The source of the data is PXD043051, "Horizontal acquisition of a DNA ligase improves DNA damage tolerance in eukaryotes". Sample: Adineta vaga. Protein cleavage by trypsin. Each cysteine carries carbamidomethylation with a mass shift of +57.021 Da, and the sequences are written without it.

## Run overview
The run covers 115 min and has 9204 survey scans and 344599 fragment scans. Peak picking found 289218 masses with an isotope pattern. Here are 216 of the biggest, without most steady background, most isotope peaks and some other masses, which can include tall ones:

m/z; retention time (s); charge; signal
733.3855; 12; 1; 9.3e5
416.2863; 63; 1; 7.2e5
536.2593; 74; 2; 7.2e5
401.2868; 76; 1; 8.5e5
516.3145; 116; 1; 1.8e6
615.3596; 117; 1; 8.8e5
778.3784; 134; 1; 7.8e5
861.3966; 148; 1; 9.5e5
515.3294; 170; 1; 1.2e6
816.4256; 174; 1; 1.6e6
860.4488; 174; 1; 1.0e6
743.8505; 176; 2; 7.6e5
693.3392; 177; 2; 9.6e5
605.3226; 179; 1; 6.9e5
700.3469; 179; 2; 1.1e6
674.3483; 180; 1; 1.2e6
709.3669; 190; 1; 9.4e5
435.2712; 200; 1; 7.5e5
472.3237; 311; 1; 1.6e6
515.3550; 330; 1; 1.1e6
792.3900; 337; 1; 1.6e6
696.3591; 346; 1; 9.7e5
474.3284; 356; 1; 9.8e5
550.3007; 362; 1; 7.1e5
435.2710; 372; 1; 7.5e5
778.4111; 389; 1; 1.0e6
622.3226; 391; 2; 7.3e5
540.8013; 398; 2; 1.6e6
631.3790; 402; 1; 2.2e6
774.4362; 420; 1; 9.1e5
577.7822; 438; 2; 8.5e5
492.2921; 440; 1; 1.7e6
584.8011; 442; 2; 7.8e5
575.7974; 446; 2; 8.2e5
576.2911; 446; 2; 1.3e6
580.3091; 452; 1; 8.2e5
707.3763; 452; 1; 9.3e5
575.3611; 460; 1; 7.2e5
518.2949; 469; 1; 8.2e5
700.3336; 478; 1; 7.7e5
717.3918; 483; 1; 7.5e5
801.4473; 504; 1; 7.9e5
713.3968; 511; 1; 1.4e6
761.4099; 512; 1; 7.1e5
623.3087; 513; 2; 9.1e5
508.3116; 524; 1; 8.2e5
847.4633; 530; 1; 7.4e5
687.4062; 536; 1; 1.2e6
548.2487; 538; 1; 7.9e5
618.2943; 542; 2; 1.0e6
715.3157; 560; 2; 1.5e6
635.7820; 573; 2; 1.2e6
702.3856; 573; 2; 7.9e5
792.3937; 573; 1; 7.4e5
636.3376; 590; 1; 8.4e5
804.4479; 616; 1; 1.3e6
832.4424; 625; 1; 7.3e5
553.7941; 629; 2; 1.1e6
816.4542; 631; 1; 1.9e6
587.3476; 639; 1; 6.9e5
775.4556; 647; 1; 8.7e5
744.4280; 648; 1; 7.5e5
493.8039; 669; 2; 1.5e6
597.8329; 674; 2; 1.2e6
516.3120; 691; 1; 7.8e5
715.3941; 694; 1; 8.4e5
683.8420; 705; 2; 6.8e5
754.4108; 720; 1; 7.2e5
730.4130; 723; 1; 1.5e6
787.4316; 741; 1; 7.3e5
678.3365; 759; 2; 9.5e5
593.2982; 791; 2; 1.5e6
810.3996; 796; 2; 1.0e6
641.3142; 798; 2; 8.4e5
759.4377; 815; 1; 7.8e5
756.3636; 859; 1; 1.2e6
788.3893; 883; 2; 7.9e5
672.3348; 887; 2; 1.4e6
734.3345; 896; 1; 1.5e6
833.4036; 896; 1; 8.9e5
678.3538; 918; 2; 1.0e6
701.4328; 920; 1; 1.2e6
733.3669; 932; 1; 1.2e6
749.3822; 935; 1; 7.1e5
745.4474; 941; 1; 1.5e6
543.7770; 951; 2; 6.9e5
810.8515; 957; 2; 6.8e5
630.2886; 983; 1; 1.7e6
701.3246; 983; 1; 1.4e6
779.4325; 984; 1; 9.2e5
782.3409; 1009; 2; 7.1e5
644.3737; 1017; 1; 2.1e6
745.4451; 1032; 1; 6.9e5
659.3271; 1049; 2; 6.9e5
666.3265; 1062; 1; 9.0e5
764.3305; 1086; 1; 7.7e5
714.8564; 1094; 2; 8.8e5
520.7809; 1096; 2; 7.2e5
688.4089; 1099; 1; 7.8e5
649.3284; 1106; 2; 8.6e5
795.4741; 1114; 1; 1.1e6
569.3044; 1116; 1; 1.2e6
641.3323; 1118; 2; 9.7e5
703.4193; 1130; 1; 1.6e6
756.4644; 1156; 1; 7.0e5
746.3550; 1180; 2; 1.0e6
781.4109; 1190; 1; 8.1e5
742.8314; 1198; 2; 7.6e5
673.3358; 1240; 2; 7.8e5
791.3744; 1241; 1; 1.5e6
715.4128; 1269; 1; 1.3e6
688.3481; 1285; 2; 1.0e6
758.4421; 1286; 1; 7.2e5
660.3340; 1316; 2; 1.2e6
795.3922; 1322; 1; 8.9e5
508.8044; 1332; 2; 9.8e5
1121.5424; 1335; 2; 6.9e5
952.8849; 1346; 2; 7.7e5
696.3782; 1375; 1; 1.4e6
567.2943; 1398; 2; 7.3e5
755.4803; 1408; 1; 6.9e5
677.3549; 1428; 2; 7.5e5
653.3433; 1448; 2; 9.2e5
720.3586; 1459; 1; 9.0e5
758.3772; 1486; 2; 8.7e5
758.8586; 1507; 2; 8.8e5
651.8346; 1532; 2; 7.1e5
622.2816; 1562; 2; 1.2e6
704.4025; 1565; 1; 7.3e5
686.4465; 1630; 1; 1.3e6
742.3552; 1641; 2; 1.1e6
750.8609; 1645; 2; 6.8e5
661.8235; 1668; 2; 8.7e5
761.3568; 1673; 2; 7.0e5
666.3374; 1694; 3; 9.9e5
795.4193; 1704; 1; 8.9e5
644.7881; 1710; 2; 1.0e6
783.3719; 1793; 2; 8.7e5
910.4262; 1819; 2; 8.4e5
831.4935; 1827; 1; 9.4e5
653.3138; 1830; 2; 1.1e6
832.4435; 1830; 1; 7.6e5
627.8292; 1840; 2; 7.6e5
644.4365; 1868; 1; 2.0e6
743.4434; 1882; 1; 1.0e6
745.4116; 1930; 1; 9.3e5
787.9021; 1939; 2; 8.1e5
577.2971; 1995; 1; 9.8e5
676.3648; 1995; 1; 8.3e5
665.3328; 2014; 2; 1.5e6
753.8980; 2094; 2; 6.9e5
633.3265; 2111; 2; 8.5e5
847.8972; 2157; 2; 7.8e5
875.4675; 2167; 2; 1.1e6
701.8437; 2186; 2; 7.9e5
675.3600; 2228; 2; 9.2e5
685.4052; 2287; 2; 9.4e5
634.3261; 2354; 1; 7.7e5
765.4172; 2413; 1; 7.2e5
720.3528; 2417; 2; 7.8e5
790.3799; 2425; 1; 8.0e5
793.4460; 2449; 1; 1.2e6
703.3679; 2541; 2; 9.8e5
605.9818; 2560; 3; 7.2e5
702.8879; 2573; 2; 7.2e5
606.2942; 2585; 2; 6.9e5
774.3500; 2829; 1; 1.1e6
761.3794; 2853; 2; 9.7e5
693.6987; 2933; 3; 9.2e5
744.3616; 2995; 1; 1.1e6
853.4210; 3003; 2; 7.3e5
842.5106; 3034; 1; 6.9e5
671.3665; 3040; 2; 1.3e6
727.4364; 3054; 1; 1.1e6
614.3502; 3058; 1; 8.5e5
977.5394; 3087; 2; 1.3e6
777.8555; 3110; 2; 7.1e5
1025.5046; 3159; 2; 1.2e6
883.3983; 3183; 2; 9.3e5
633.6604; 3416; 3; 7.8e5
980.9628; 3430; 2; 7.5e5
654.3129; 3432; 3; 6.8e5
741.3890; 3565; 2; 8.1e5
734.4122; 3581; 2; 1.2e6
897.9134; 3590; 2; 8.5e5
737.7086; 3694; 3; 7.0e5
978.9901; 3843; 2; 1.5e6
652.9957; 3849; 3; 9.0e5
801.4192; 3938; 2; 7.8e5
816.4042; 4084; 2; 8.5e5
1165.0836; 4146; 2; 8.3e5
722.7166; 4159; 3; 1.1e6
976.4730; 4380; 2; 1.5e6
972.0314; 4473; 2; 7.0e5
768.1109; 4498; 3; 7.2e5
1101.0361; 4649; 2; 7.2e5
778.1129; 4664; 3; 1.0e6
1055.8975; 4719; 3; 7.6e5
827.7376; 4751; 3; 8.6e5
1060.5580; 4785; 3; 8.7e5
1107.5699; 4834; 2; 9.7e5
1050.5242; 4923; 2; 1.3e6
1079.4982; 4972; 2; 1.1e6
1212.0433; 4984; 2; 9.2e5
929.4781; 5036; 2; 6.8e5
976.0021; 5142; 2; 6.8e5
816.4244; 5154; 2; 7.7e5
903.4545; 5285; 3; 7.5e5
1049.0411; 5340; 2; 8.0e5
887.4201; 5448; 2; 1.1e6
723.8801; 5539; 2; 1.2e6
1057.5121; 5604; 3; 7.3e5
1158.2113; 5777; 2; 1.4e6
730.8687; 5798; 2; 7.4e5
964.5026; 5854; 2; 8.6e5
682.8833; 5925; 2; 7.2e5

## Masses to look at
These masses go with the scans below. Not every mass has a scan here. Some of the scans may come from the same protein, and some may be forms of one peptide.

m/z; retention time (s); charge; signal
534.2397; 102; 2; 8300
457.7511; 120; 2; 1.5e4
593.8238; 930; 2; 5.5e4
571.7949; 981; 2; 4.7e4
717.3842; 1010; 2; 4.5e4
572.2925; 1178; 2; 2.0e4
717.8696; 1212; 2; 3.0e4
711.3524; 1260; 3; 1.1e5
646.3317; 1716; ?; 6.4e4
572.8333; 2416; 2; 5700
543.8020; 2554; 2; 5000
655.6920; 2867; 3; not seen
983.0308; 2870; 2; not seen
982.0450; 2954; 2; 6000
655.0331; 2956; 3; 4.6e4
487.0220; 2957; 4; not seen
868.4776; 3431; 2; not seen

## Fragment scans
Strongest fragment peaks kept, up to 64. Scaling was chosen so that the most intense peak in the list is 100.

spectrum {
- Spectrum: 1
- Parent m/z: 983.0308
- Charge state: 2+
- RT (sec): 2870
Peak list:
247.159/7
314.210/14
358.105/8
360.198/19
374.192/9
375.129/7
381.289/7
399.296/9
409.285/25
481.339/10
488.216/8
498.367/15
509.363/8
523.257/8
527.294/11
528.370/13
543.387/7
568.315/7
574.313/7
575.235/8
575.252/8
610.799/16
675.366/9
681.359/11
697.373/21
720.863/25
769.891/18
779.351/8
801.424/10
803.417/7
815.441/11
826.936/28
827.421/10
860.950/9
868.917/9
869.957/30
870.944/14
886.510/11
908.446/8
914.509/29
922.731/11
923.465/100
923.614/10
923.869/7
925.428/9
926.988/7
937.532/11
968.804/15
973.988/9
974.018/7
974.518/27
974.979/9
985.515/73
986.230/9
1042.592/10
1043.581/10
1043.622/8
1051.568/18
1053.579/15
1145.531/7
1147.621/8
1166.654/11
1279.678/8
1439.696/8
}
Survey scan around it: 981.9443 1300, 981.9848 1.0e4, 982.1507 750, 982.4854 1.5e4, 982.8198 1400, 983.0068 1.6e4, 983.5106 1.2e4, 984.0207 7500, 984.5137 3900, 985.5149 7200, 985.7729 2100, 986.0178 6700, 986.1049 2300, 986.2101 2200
Candidate sequences:
* VITLVCDIKPEAH[+15.9949]INAR | 70%
* anything else | 30%
Protein: a variant or close relative of V-type proton ATPase subunit G (BJG266_LOCUS3637, A0A815R235, Adineta steineri), if the peptide is right
What each peak is: 314.210 [b3], 360.198 [y3], 409.285 [b4-H2O], 488.216 [internal-LVCD], 574.313 [y10-NH3^2], 697.373 [y6], 769.891 [y13^2], 801.424 [b7], 886.510 [a8], 914.509 [b8], 923.465 [y8], 974.018 [precursor-H2O^2], 974.518 [precursor-NH3^2], 1042.592 [b9], 1051.568 [y9], 1147.621 [y10-NH3], 1279.678 [y11], 1439.696 [y12]

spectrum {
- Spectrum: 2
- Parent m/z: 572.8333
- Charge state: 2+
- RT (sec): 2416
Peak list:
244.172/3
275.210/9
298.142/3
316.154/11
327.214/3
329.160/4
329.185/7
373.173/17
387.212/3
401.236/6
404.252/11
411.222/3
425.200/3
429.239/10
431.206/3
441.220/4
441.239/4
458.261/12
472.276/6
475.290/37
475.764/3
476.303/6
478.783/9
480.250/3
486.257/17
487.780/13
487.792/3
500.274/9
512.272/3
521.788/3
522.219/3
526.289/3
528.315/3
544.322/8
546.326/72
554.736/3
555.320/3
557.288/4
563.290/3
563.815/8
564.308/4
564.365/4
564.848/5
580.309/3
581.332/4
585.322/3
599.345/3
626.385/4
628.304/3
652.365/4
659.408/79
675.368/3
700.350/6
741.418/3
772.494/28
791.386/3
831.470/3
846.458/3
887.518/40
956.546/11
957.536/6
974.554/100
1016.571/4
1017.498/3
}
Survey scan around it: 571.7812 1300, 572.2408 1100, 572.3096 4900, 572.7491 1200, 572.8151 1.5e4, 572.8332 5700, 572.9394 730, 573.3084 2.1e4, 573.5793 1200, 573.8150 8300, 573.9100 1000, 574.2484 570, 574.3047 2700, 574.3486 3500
Candidate sequences:
* GISDLLAAEKK | 99%
Protein: V-type proton ATPase subunit G (BJG266_LOCUS3637, A0A815R235, Adineta steineri)
What each peak is: 275.210 [y2], 329.185 [internal-AEK], 373.173 [b4], 404.252 [y3], 429.239 [internal-ISDL], 458.261 [y4-NH3], 475.290 [y4], 486.257 [b5], 487.780 [y9^2], 528.315 [y5-H2O], 544.322 [y10^2], 546.326 [y5], 581.332 [b6-H2O], 599.345 [b6], 652.365 [b7-H2O], 659.408 [y6], 741.418 [b8], 772.494 [y7], 887.518 [y8], 956.546 [y9-H2O], 957.536 [y9-NH3], 974.554 [y9]

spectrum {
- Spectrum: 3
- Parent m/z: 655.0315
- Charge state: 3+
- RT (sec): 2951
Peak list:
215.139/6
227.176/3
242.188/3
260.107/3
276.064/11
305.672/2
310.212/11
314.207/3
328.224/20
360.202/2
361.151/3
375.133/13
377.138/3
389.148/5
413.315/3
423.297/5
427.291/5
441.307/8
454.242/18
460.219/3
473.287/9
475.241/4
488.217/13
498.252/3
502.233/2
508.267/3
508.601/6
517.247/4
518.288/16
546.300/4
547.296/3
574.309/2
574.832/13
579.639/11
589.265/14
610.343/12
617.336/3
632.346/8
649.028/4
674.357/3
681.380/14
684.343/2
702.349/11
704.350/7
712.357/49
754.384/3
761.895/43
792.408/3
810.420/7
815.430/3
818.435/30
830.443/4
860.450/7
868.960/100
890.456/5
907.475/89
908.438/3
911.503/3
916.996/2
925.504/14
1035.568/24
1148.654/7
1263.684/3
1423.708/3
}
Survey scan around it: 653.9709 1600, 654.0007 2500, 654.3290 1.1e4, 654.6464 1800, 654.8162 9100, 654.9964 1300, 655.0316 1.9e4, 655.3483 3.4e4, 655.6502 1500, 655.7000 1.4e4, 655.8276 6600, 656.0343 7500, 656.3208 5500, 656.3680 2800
Candidate sequences:
* IITLVCDIKPEAHINAR | 99%
Protein: V-type proton ATPase subunit G (BJG266_LOCUS3637, A0A815R235, Adineta steineri)
What each peak is: 215.139 [internal-IT], 227.176 [b2], 242.188 [internal-IK], 260.107 [internal-VC], 276.064 [internal-CD], 305.672 [y5^2], 310.212 [b3-H2O], 314.207 [internal-TLV], 328.224 [b3], 360.202 [y3], 375.133 [internal-VCD], 389.148 [internal-CDI], 413.315 [a4], 423.297 [b4-H2O], 427.291 [internal-ITLV], 441.307 [b4], 454.242 [y8^2], 473.287 [y4], 488.217 [internal-LVCD], 517.247 [internal-CDIK], 518.288 [y9^2], 574.832 [y10^2], 579.639 [y15^3], 610.343 [y5], 617.336 [y16^3], 632.346 [y11^2], 649.028 [precursor-H2O^3], 681.380 [y6], 712.357 [y12^2], 761.895 [y13^2], 792.408 [y7-H2O], 810.420 [y7], 815.430 [b7], 818.435 [y14^2], 860.450 [y15-NH3^2], 868.960 [y15^2], 890.456 [y8-NH3], 907.475 [y8], 916.996 [y16-NH3^2], 925.504 [y16^2], 1035.568 [y9], 1148.654 [y10], 1263.684 [y11], 1423.708 [y12]

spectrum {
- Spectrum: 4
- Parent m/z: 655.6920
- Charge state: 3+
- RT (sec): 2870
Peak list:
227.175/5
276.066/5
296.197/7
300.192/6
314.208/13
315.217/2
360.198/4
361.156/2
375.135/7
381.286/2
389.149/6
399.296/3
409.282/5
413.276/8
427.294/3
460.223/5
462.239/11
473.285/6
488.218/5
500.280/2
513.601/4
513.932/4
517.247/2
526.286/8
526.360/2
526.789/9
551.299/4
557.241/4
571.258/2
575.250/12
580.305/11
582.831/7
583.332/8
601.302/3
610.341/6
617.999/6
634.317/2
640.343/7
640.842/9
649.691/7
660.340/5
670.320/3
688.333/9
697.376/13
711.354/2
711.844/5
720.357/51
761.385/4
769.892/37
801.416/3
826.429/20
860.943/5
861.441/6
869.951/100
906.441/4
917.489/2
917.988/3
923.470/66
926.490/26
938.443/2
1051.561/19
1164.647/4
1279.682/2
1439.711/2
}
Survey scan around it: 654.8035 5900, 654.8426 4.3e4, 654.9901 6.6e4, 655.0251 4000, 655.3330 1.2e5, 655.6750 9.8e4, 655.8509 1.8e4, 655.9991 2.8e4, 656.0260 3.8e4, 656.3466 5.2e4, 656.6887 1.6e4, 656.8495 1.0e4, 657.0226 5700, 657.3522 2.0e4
Candidate sequences:
* VITLVCDIKP[+15.9949]EAHINAR | 45%
* VITLVCDIKPEAH[+15.9949]INAR | 15%
* anything else | 40%
The peaks do not settle the modification site.
Protein: a variant or close relative of V-type proton ATPase subunit G (BJG266_LOCUS3637, A0A815R235, Adineta steineri), if the peptide is right
What each peak is for the first candidate: 276.066 [internal-CD], 296.197 [b3-H2O], 314.208 [b3], 360.198 [y3], 375.135 [internal-VCD], 389.149 [internal-CDI], 399.296 [a4], 409.282 [b4-H2O], 427.294 [b4], 462.239 [y8^2], 473.285 [y4], 488.218 [internal-LVCD], 517.247 [internal-CDIK], 526.286 [y9^2], 526.360 [b5], 526.789 [y9^2 M+1], 582.831 [y10^2], 583.332 [y10^2 M+1], 610.341 [y5], 640.343 [y11^2], 640.842 [y11^2 M+1], 649.691 [precursor-H2O^3], 711.354 [y12-H2O^2], 711.844 [y12-NH3^2], 720.357 [y12^2], 761.385 [y13-NH3^2], 769.892 [y13^2], 801.416 [b7], 826.429 [y14^2], 906.441 [y8-NH3], 923.470 [y8], 1051.561 [y9], 1164.647 [y10], 1279.682 [y11], 1439.711 [y12]

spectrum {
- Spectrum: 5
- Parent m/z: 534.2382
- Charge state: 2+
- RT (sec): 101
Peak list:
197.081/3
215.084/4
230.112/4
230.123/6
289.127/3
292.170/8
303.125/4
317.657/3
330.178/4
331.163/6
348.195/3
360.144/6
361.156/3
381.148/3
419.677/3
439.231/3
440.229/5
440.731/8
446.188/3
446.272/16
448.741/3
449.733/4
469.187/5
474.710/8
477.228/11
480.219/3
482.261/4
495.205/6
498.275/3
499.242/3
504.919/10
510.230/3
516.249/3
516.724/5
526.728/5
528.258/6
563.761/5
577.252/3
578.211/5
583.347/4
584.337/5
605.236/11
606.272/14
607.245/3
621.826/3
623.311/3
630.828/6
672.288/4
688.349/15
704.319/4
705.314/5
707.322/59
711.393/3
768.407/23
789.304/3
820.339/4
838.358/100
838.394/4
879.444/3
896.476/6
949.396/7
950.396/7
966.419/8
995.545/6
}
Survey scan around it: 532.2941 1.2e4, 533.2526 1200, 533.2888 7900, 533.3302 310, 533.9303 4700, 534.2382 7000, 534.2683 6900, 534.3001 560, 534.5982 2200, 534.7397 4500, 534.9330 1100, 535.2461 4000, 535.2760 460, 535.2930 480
Candidate sequences:
* TQMTEESNK | 99%
Protein: V-type proton ATPase subunit G (BJG266_LOCUS3637, A0A815R235, Adineta steineri)
What each peak is: 230.112 [b2], 330.178 [y3-H2O], 331.163 [y3-NH3], 361.156 [b3], 419.677 [y7^2], 474.710 [y8-H2O^2], 477.228 [y4], 606.272 [y5], 707.322 [y6], 789.304 [b7-H2O], 820.339 [y7-H2O], 838.358 [y7], 949.396 [y8-NH3], 950.396 [y8-NH3 M+1], 966.419 [y8]

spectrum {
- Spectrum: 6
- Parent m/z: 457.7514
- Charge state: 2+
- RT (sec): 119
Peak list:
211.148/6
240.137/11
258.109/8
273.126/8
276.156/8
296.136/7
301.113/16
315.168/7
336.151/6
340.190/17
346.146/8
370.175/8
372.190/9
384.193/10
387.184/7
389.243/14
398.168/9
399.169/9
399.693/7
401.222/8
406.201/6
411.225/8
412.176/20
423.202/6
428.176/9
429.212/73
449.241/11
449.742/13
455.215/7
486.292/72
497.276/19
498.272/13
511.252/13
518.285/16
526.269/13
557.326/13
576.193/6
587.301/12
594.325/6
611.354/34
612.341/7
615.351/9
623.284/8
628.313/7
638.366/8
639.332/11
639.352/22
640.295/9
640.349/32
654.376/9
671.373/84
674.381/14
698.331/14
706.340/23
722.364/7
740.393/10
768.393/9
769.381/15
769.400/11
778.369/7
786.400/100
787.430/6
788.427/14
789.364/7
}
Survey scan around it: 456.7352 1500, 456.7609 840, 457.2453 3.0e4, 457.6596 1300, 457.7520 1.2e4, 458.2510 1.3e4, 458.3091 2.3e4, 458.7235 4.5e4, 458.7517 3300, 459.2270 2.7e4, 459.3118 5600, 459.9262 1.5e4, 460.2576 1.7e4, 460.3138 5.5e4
Candidate sequences: unknown

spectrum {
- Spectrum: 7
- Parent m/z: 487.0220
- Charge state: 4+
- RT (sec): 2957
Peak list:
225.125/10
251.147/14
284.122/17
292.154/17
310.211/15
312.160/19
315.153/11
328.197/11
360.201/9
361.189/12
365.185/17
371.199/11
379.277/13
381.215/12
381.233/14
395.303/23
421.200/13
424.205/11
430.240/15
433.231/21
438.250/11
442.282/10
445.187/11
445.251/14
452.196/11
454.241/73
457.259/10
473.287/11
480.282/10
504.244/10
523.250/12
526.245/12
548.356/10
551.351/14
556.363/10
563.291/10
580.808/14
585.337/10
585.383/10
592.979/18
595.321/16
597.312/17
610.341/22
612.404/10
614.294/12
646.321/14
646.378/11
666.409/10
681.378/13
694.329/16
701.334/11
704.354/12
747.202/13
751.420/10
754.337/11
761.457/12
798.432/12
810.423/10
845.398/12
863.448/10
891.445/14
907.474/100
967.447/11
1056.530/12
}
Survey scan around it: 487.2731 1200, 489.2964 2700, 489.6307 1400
Candidate sequences:
* IIT[-18.0106]LVCDIKPEAHINAR | 25%
* IITLVCD[-18.0106]IKPEAHINAR | 15%
* anything else | 60%
The peaks do not settle the modification site.
Protein: V-type proton ATPase subunit G (BJG266_LOCUS3637, A0A815R235, Adineta steineri), if the peptide is right
What each peak is for the first candidate: 310.211 [b3], 360.201 [y3], 454.241 [y8^2], 473.287 [y4], 610.341 [y5], 681.378 [y6], 810.423 [y7], 907.474 [y8]

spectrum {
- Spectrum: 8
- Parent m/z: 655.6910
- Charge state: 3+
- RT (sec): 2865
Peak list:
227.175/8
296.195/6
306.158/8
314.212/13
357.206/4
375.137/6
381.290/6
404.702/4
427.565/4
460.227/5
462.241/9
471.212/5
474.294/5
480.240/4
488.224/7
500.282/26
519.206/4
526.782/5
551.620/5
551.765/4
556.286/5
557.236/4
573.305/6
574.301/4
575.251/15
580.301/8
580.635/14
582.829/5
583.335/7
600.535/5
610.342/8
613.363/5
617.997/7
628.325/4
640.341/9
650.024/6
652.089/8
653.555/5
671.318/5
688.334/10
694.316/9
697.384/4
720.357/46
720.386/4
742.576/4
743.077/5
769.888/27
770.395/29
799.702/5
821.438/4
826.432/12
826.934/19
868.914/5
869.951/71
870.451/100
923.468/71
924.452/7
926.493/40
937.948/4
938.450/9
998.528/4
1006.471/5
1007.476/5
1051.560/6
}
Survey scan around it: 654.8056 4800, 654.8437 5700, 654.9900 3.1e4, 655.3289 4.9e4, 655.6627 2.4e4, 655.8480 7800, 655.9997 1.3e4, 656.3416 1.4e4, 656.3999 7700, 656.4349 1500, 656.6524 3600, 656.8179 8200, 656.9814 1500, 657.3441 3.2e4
Candidate sequences:
* VITLVCDIKP[+15.9949]EAHINAR | 75%
* anything else | 25%
Protein: a variant or close relative of V-type proton ATPase subunit G (BJG266_LOCUS3637, A0A815R235, Adineta steineri), if the peptide is right
What each peak is: 296.195 [b3-H2O], 462.241 [y8^2], 582.829 [y10^2], 610.342 [y5], 640.341 [y11^2], 720.357 [y12^2], 769.888 [y13^2], 770.395 [y13^2 M+1], 826.432 [y14^2], 826.934 [y14^2 M+1], 923.468 [y8], 1051.560 [y9]

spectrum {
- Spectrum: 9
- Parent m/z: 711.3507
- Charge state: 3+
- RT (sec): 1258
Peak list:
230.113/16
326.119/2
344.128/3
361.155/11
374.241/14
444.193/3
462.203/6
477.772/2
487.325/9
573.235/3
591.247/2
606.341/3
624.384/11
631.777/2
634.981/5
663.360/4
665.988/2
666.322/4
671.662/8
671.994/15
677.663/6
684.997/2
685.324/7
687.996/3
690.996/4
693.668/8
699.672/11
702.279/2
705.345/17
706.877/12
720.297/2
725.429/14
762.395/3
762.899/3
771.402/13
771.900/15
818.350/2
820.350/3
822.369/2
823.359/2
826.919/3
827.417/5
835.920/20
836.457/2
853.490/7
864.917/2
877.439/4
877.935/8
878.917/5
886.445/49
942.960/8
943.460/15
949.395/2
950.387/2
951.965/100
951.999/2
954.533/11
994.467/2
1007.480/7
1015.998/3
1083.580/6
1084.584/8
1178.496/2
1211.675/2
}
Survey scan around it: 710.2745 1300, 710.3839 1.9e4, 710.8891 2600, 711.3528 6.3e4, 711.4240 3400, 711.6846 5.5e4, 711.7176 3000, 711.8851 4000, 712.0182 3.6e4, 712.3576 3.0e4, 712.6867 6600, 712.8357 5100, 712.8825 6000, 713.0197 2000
Candidate sequences:
* TQMTEESNKETQIQ[-17.0265]IGALK | 20%
* TQMTEESNKETQ[-17.0265]IQIGALK | 15%
* anything else | 65%
The peaks do not settle the modification site.
Protein: V-type proton ATPase subunit G (BJG266_LOCUS3637, A0A815R235, Adineta steineri), if the peptide is right
What each peak is for the first candidate: 230.113 [b2], 344.128 [b3-NH3], 361.155 [b3], 444.193 [b4-H2O], 462.203 [b4], 477.772 [y9^2], 573.235 [b5-H2O], 591.247 [b5], 606.341 [y11^2], 634.981 [y17^3], 663.360 [y12^2], 702.279 [b6-H2O], 705.345 [precursor-H2O^3], 706.877 [y13^2], 720.297 [b6], 762.395 [y14-H2O^2], 762.899 [y14-NH3^2], 771.402 [y14^2], 771.900 [y14^2 M+1], 826.919 [y15-H2O^2], 827.417 [y15-NH3^2], 835.920 [y15^2], 877.439 [y16-H2O^2], 877.935 [y16-NH3^2], 886.445 [y16^2], 942.960 [y17-H2O^2], 943.460 [y17-NH3^2], 951.965 [y17^2], 1007.480 [y18-NH3^2], 1015.998 [y18^2], 1083.580 [y10], 1084.584 [y10 M+1], 1178.496 [b10], 1211.675 [y11]

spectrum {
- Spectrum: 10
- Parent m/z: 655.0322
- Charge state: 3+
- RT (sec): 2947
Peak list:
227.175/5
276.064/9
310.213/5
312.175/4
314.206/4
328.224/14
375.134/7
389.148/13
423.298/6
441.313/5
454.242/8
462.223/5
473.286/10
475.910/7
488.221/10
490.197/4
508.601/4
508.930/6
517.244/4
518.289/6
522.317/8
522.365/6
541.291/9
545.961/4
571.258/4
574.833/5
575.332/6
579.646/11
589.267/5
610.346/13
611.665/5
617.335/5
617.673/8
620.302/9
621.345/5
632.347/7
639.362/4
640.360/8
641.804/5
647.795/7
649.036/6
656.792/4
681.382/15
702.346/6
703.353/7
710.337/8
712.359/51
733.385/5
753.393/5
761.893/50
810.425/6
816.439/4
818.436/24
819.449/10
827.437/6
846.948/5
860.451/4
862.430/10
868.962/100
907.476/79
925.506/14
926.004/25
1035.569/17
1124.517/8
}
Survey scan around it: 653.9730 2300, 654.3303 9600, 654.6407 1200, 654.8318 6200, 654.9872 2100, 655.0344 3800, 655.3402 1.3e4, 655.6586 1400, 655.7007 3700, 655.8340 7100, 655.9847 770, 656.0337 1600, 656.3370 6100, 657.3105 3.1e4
The same precursor as scan 3 and at about the same time. The peaks in common include scan 3's y11^2, y12^2, y13^2, y14^2, y15^2, y15^3, y16^2 and y16^3.
Candidate sequences:
* IITLVCDIKPEAHINAR | 99%
Protein: V-type proton ATPase subunit G (BJG266_LOCUS3637, A0A815R235, Adineta steineri)
What each peak is: 227.175 [b2], 276.064 [internal-CD], 310.213 [b3-H2O], 314.206 [internal-TLV], 328.224 [b3], 375.134 [internal-VCD], 389.148 [internal-CDI], 423.298 [b4-H2O], 441.313 [b4], 454.242 [y8^2], 473.286 [y4], 488.221 [internal-LVCD], 517.244 [internal-CDIK], 518.289 [y9^2], 522.365 [b5-H2O], 545.961 [y14^3], 574.833 [y10^2], 575.332 [y10^2 M+1], 579.646 [y15^3], 610.346 [y5], 617.335 [y16^3], 617.673 [y16^3 M+1], 632.347 [y11^2], 649.036 [precursor-H2O^3], 681.382 [y6], 703.353 [y12-H2O^2], 712.359 [y12^2], 753.393 [y13-NH3^2], 761.893 [y13^2], 810.425 [y7], 818.436 [y14^2], 860.451 [y15-NH3^2], 868.962 [y15^2], 907.476 [y8], 925.506 [y16^2], 926.004 [y16^2 M+1], 1035.569 [y9]

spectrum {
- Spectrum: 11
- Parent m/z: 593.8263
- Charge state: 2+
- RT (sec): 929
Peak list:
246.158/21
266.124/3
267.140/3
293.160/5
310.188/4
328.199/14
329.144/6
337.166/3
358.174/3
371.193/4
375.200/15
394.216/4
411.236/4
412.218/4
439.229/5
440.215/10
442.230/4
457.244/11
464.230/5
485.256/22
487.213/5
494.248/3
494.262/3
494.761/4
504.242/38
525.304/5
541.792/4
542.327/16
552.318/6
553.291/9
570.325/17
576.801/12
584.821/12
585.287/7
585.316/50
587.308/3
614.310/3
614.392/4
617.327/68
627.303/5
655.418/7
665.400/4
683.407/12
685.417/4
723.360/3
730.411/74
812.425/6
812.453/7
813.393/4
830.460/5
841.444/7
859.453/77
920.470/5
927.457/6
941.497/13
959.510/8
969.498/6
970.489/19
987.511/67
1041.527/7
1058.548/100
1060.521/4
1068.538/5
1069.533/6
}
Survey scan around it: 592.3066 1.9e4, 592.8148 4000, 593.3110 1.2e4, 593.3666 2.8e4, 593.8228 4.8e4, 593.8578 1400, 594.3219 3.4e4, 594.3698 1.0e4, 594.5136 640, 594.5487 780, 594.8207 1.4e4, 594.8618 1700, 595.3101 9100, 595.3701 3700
Candidate sequences:
* KAQELIEEAR | 65%
* KAQEIIEEAR | 30%
Leucine and isoleucine cannot be told apart here.
Protein: V-type proton ATPase subunit G (BJG266_LOCUS3637, A0A815R235, Adineta steineri)
What each peak is for the first candidate: 246.158 [y2], 310.188 [b3-H2O], 328.199 [b3], 329.144 [internal-AQE], 358.174 [y3-NH3], 371.193 [internal-QEL], 375.200 [y3], 439.229 [b4-H2O], 440.215 [b4-NH3], 442.230 [internal-AQEL], 457.244 [b4], 485.256 [y8-H2O^2], 487.213 [y4-NH3], 494.262 [y8^2], 504.242 [y4], 542.327 [a5], 552.318 [b5-H2O], 570.325 [b5], 584.821 [precursor-H2O^2], 585.316 [precursor-NH3^2], 617.327 [y5], 655.418 [a6], 665.400 [b6-H2O], 683.407 [b6], 730.411 [y6], 812.453 [b7], 841.444 [y7-H2O], 859.453 [y7], 941.497 [b8], 969.498 [y8-H2O], 970.489 [y8-NH3], 987.511 [y8], 1041.527 [y9-NH3], 1058.548 [y9]

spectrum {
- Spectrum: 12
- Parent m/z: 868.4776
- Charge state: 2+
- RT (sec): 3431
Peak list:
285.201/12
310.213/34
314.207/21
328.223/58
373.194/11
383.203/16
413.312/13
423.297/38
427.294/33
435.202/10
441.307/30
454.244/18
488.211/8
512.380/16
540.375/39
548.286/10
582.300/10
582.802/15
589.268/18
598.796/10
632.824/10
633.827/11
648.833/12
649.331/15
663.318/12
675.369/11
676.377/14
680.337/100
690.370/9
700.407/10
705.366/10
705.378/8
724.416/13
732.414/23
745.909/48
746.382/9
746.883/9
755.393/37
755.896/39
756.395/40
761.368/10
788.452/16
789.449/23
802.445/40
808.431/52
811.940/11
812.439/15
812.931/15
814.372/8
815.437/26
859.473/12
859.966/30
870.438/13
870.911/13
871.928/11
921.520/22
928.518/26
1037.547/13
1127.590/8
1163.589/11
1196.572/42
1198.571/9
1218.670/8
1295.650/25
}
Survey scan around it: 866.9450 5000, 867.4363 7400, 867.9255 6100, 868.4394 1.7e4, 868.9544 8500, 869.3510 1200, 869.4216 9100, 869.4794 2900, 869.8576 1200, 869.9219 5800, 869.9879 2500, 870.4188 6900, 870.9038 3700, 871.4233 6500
Relative to scan 3, this peptide measures about 227.13 Da lighter. Recurring here: scan 3's b3, b4 and b7. Moved by the same mass: that scan's y5 to 383.203 (y3 here), y6 to 454.244 (y4 here), y8 to 680.337 (y6 here), y9 to 808.431 (y7 here), y10 to 921.520 (y8 here).
Candidate sequences:
* IITLVCDIKPEAHIN | 99%
Protein: V-type proton ATPase subunit G (BJG266_LOCUS3637, A0A815R235, Adineta steineri)
What each peak is: 310.213 [b3-H2O], 314.207 [internal-TLV], 328.223 [b3], 373.194 [internal-LVC], 383.203 [y3], 413.312 [a4], 423.297 [b4-H2O], 427.294 [internal-ITLV], 435.202 [internal-PEAH], 441.307 [b4], 454.244 [y4], 512.380 [a5], 540.375 [b5], 548.286 [internal-PEAHI], 598.796 [y10^2], 663.318 [y6-NH3], 680.337 [y6], 700.407 [b6], 745.909 [b13^2], 746.382 [y13-H2O^2], 746.883 [y13-NH3^2], 755.393 [y13^2], 755.896 [y13^2 M+1], 756.395 [y13^2 M+2], 802.445 [b14^2], 808.431 [y7], 811.940 [y14^2], 812.439 [y14^2 M+1], 815.437 [b7], 859.473 [precursor-H2O^2], 859.966 [precursor-NH3^2], 921.520 [y8], 928.518 [b8], 1196.572 [y10], 1295.650 [y11]

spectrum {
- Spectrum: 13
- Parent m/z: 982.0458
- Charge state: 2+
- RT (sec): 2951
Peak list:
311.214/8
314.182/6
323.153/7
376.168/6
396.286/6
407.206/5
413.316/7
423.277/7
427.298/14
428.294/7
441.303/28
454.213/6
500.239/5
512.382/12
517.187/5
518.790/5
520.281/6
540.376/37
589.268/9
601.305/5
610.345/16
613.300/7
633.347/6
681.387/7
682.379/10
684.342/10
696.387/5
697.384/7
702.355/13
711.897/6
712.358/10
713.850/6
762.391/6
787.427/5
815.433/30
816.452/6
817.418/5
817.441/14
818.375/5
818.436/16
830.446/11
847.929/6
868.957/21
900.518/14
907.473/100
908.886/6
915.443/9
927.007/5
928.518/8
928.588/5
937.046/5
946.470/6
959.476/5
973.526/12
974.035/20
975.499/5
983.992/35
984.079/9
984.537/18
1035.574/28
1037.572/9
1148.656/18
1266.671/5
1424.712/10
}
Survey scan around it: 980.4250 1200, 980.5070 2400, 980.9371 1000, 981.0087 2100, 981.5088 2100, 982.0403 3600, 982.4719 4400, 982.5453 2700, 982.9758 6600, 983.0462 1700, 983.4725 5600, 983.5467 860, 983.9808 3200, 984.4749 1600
The same neutral mass as scan 10, in a different charge state and at about the same time. Recurring here: that scan's b4, y5, y6, y8, y9, y12^2, y14^2 and y15^2.
Candidate sequences:
* IITLVCDIKPEAHINAR | 99%
Protein: V-type proton ATPase subunit G (BJG266_LOCUS3637, A0A815R235, Adineta steineri)
What each peak is: 441.303 [b4], 512.382 [a5], 540.376 [b5], 610.345 [y5], 633.347 [b11-NH3^2], 681.387 [y6], 712.358 [y12^2], 815.433 [b7], 818.436 [y14^2], 868.957 [y15^2], 900.518 [a8], 907.473 [y8], 928.518 [b8], 973.526 [precursor-NH3^2], 974.035 [precursor-NH3^2 M+1], 1035.574 [y9], 1148.656 [y10]

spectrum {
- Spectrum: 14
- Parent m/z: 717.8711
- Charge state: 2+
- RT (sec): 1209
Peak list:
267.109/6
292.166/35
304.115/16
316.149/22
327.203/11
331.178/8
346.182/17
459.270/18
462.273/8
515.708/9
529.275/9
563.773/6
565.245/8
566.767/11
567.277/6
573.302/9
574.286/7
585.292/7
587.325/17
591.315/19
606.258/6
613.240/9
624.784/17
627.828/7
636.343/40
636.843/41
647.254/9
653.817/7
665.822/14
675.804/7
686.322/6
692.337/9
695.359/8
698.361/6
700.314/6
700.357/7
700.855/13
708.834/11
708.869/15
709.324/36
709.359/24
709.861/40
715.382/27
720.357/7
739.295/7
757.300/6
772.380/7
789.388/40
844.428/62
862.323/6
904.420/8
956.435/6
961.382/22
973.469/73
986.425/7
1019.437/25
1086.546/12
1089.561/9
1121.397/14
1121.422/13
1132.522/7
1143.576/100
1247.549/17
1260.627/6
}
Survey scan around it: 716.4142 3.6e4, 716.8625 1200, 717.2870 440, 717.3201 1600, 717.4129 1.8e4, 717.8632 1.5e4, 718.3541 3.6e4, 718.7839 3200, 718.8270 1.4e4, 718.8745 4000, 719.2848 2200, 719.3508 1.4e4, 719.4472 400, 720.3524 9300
Candidate sequences:
* YKGLEQ[+0.9840]QQLGNR | 99%
Protein: V-type proton ATPase subunit G (BJG266_LOCUS3637, A0A815R235, Adineta steineri)
What each peak is: 292.166 [b2], 331.178 [b3-H2O], 346.182 [y3], 459.270 [y4], 462.273 [b4], 563.773 [y10-NH3^2], 573.302 [b5-H2O], 574.286 [b5-NH3], 587.325 [y5], 591.315 [b5], 627.828 [y11-NH3^2], 636.343 [y11^2], 636.843 [y11^2 M+1], 698.361 [y6-NH3], 708.869 [precursor-H2O^2], 709.359 [precursor-NH3^2], 709.861 [precursor-NH3^2 M+1], 715.382 [y6], 720.357 [b6], 844.428 [y7], 956.435 [y8-NH3], 973.469 [y8], 1086.546 [y9], 1089.561 [b9], 1143.576 [y10], 1260.627 [b11]

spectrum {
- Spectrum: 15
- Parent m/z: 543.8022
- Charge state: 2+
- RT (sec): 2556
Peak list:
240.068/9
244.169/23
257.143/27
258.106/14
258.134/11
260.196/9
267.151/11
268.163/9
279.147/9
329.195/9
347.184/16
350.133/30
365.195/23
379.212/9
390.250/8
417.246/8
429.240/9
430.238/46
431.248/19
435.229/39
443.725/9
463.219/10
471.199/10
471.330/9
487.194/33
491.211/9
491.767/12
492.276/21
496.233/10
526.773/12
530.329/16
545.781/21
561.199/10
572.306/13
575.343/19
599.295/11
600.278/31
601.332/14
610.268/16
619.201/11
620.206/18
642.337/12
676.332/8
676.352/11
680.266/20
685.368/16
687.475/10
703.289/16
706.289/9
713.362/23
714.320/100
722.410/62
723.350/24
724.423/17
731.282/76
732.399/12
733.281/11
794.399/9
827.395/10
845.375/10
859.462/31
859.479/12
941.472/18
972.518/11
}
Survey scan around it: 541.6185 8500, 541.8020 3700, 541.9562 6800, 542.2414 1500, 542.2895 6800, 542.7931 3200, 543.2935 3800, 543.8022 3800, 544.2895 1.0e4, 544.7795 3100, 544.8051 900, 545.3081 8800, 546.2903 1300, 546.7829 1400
Candidate sequences:
* NIHFSDIIK | 99%
Protein: BTB domain-containing protein (BJG266_LOCUS4351, A0A813RNA5, Adineta steineri)
What each peak is: 260.196 [y2], 347.184 [b3-H2O], 350.133 [internal-FSD], 365.195 [b3], 430.238 [y7^2], 463.219 [internal-FSDI], 487.194 [internal-HFSD], 575.343 [y5], 599.295 [b5], 714.320 [b6], 722.410 [y6], 827.395 [b7], 859.462 [y7]

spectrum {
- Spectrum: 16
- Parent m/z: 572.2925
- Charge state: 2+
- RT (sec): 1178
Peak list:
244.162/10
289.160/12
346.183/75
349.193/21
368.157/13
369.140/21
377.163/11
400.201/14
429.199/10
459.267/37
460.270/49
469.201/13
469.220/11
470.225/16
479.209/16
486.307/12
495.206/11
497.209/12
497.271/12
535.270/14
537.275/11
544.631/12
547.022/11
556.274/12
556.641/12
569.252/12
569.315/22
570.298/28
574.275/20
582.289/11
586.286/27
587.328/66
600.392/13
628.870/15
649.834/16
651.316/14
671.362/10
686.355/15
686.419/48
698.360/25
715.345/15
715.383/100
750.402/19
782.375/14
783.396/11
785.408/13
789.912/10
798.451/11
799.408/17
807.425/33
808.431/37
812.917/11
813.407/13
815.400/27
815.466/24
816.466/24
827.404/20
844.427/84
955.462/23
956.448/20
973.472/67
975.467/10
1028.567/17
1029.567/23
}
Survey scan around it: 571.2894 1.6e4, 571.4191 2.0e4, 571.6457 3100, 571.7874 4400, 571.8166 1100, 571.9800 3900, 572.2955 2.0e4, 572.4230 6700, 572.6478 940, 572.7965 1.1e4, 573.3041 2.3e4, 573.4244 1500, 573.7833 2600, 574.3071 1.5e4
Against scan 14, the neutral mass is about 291.16 Da lighter. Recurring here: scan 14's y3, y4, y5, y6, y7 and y8. Shifted by that mass: that scan's b6 to 429.199 (b4 here).
Candidate sequences:
* GLEQ[+0.9840]QQLGNR | 99%
Protein: V-type proton ATPase subunit G (BJG266_LOCUS3637, A0A815R235, Adineta steineri)
What each peak is: 289.160 [y2], 346.183 [y3], 429.199 [b4], 459.267 [y4], 535.270 [y9-NH3^2], 570.298 [y5-NH3], 587.328 [y5], 698.360 [y6-NH3], 715.383 [y6], 827.404 [y7-NH3], 844.427 [y7], 955.462 [y8-H2O], 956.448 [y8-NH3], 973.472 [y8]

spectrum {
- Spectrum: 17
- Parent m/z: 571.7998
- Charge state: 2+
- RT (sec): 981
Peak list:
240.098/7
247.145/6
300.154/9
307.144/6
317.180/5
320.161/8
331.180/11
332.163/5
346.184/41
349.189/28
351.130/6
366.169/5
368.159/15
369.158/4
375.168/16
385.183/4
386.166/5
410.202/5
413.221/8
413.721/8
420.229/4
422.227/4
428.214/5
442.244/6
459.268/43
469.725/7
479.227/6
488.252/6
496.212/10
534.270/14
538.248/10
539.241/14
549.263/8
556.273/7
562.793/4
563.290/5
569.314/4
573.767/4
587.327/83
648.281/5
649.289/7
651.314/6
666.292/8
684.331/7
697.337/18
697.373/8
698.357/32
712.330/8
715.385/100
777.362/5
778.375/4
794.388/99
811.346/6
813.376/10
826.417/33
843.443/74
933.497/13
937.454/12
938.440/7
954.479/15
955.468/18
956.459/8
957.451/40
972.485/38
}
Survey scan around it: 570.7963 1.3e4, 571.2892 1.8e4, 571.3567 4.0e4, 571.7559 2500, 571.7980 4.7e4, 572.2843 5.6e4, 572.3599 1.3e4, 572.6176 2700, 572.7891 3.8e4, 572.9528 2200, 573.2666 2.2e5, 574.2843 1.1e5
Relative to scan 16, this peptide measures about 0.99 Da lighter. Recurring here: scan 16's y3, y4, y5 and y6. Moved by the same mass: that scan's b4 to 428.214, y7 to 843.443, y8 to 972.485.
Candidate sequences:
* GLEQQQLGNR | 99%
Protein: V-type proton ATPase subunit G (BJG266_LOCUS3637, A0A815R235, Adineta steineri)
What each peak is: 300.154 [b3], 346.184 [y3], 368.159 [internal-EQQ-H2O], 385.183 [internal-QQQ], 386.166 [internal-EQQ], 410.202 [b4-H2O], 422.227 [y7^2], 428.214 [b4], 442.244 [y4-NH3], 459.268 [y4], 539.241 [b5-NH3], 556.273 [b5], 562.793 [precursor-H2O^2], 563.290 [precursor-NH3^2], 587.327 [y5], 684.331 [b6], 698.357 [y6-NH3], 715.385 [y6], 826.417 [y7-NH3], 843.443 [y7], 954.479 [y8-H2O], 955.468 [y8-NH3], 972.485 [y8]

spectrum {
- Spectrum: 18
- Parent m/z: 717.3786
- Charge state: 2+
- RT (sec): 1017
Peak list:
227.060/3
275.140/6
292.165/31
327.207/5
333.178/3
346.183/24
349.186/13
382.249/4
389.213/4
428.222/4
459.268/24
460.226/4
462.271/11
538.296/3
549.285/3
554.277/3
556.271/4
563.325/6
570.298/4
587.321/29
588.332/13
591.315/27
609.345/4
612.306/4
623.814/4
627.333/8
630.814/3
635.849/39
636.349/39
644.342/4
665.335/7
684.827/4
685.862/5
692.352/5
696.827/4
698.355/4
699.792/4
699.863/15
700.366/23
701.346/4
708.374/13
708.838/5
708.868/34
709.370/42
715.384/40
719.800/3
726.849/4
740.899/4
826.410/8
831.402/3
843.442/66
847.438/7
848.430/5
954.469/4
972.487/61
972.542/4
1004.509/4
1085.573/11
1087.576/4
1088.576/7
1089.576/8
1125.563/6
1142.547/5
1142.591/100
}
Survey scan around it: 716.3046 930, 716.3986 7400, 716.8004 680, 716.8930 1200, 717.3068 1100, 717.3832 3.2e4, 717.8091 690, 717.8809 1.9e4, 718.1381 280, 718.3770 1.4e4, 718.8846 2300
Compared with scan 14, the neutral mass is about 0.98 Da lighter. Recurring here: that scan's b2, b4, b5, y3, y4, y5 and y6. Moved by the same mass: scan 14's b9 to 1088.576, y7 to 843.442, y8 to 972.487, y9 to 1085.573, y10 to 1142.591.
Candidate sequences:
* YKGLEQQQLGNR | 99%
Protein: V-type proton ATPase subunit G (BJG266_LOCUS3637, A0A815R235, Adineta steineri)
What each peak is: 275.140 [b2-NH3], 292.165 [b2], 346.183 [y3], 349.186 [b3], 459.268 [y4], 462.271 [b4], 570.298 [y5-NH3], 587.321 [y5], 591.315 [b5], 627.333 [y11-NH3^2], 635.849 [y11^2], 636.349 [y11^2 M+1], 698.355 [y6-NH3], 708.374 [precursor-H2O^2], 708.868 [precursor-NH3^2], 709.370 [precursor-NH3^2 M+1], 715.384 [y6], 826.410 [y7-NH3], 843.442 [y7], 847.438 [b7], 954.469 [y8-H2O], 972.487 [y8], 1085.573 [y9], 1088.576 [b9], 1089.576 [b9 M+1], 1125.563 [y10-NH3], 1142.591 [y10]

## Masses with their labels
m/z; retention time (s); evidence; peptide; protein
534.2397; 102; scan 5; TQMTEESNK; V-type proton ATPase subunit G (A0A815R235)
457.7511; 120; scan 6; unknown; -
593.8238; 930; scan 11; KAQELIEEAR (I or L uncertain); V-type proton ATPase subunit G (A0A815R235)
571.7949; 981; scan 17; GLEQQQLGNR; V-type proton ATPase subunit G (A0A815R235)
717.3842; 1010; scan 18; YKGLEQQQLGNR; V-type proton ATPase subunit G (A0A815R235)
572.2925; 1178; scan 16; GLEQ[+0.9840]QQLGNR; V-type proton ATPase subunit G (A0A815R235)
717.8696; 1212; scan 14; YKGLEQ[+0.9840]QQLGNR; V-type proton ATPase subunit G (A0A815R235)
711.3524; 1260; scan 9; TQMTEESNKETQIQ[-17.0265]IGALK (only a guess); V-type proton ATPase subunit G (A0A815R235), if the peptide is right
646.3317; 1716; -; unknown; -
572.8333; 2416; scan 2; GISDLLAAEKK; V-type proton ATPase subunit G (A0A815R235)
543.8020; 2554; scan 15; NIHFSDIIK; BTB domain-containing protein (A0A813RNA5)
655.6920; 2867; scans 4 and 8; VITLVCDIKP[+15.9949]EAHINAR (uncertain); a variant or close relative of V-type proton ATPase subunit G (A0A815R235), if the peptide is right
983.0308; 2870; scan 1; VITLVCDIKPEAH[+15.9949]INAR (uncertain); a variant or close relative of V-type proton ATPase subunit G (A0A815R235), if the peptide is right
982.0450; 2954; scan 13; IITLVCDIKPEAHINAR; V-type proton ATPase subunit G (A0A815R235)
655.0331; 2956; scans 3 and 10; IITLVCDIKPEAHINAR; V-type proton ATPase subunit G (A0A815R235)
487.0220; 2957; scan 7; IIT[-18.0106]LVCDIKPEAHINAR (only a guess); V-type proton ATPase subunit G (A0A815R235), if the peptide is right
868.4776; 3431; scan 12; IITLVCDIKPEAHIN; V-type proton ATPase subunit G (A0A815R235)

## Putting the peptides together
- Scans 2, 3, 5, 10, 11, 12, 13, 14, 16, 17 and 18: 7 peptides of V-type proton ATPase subunit G (BJG266_LOCUS3637, A0A815R235, Adineta steineri). These scans cover residues 6-25, 54-74 and 98-114 of its 116 residues. Scans 1, 4, 7, 8 and 9 may belong here too.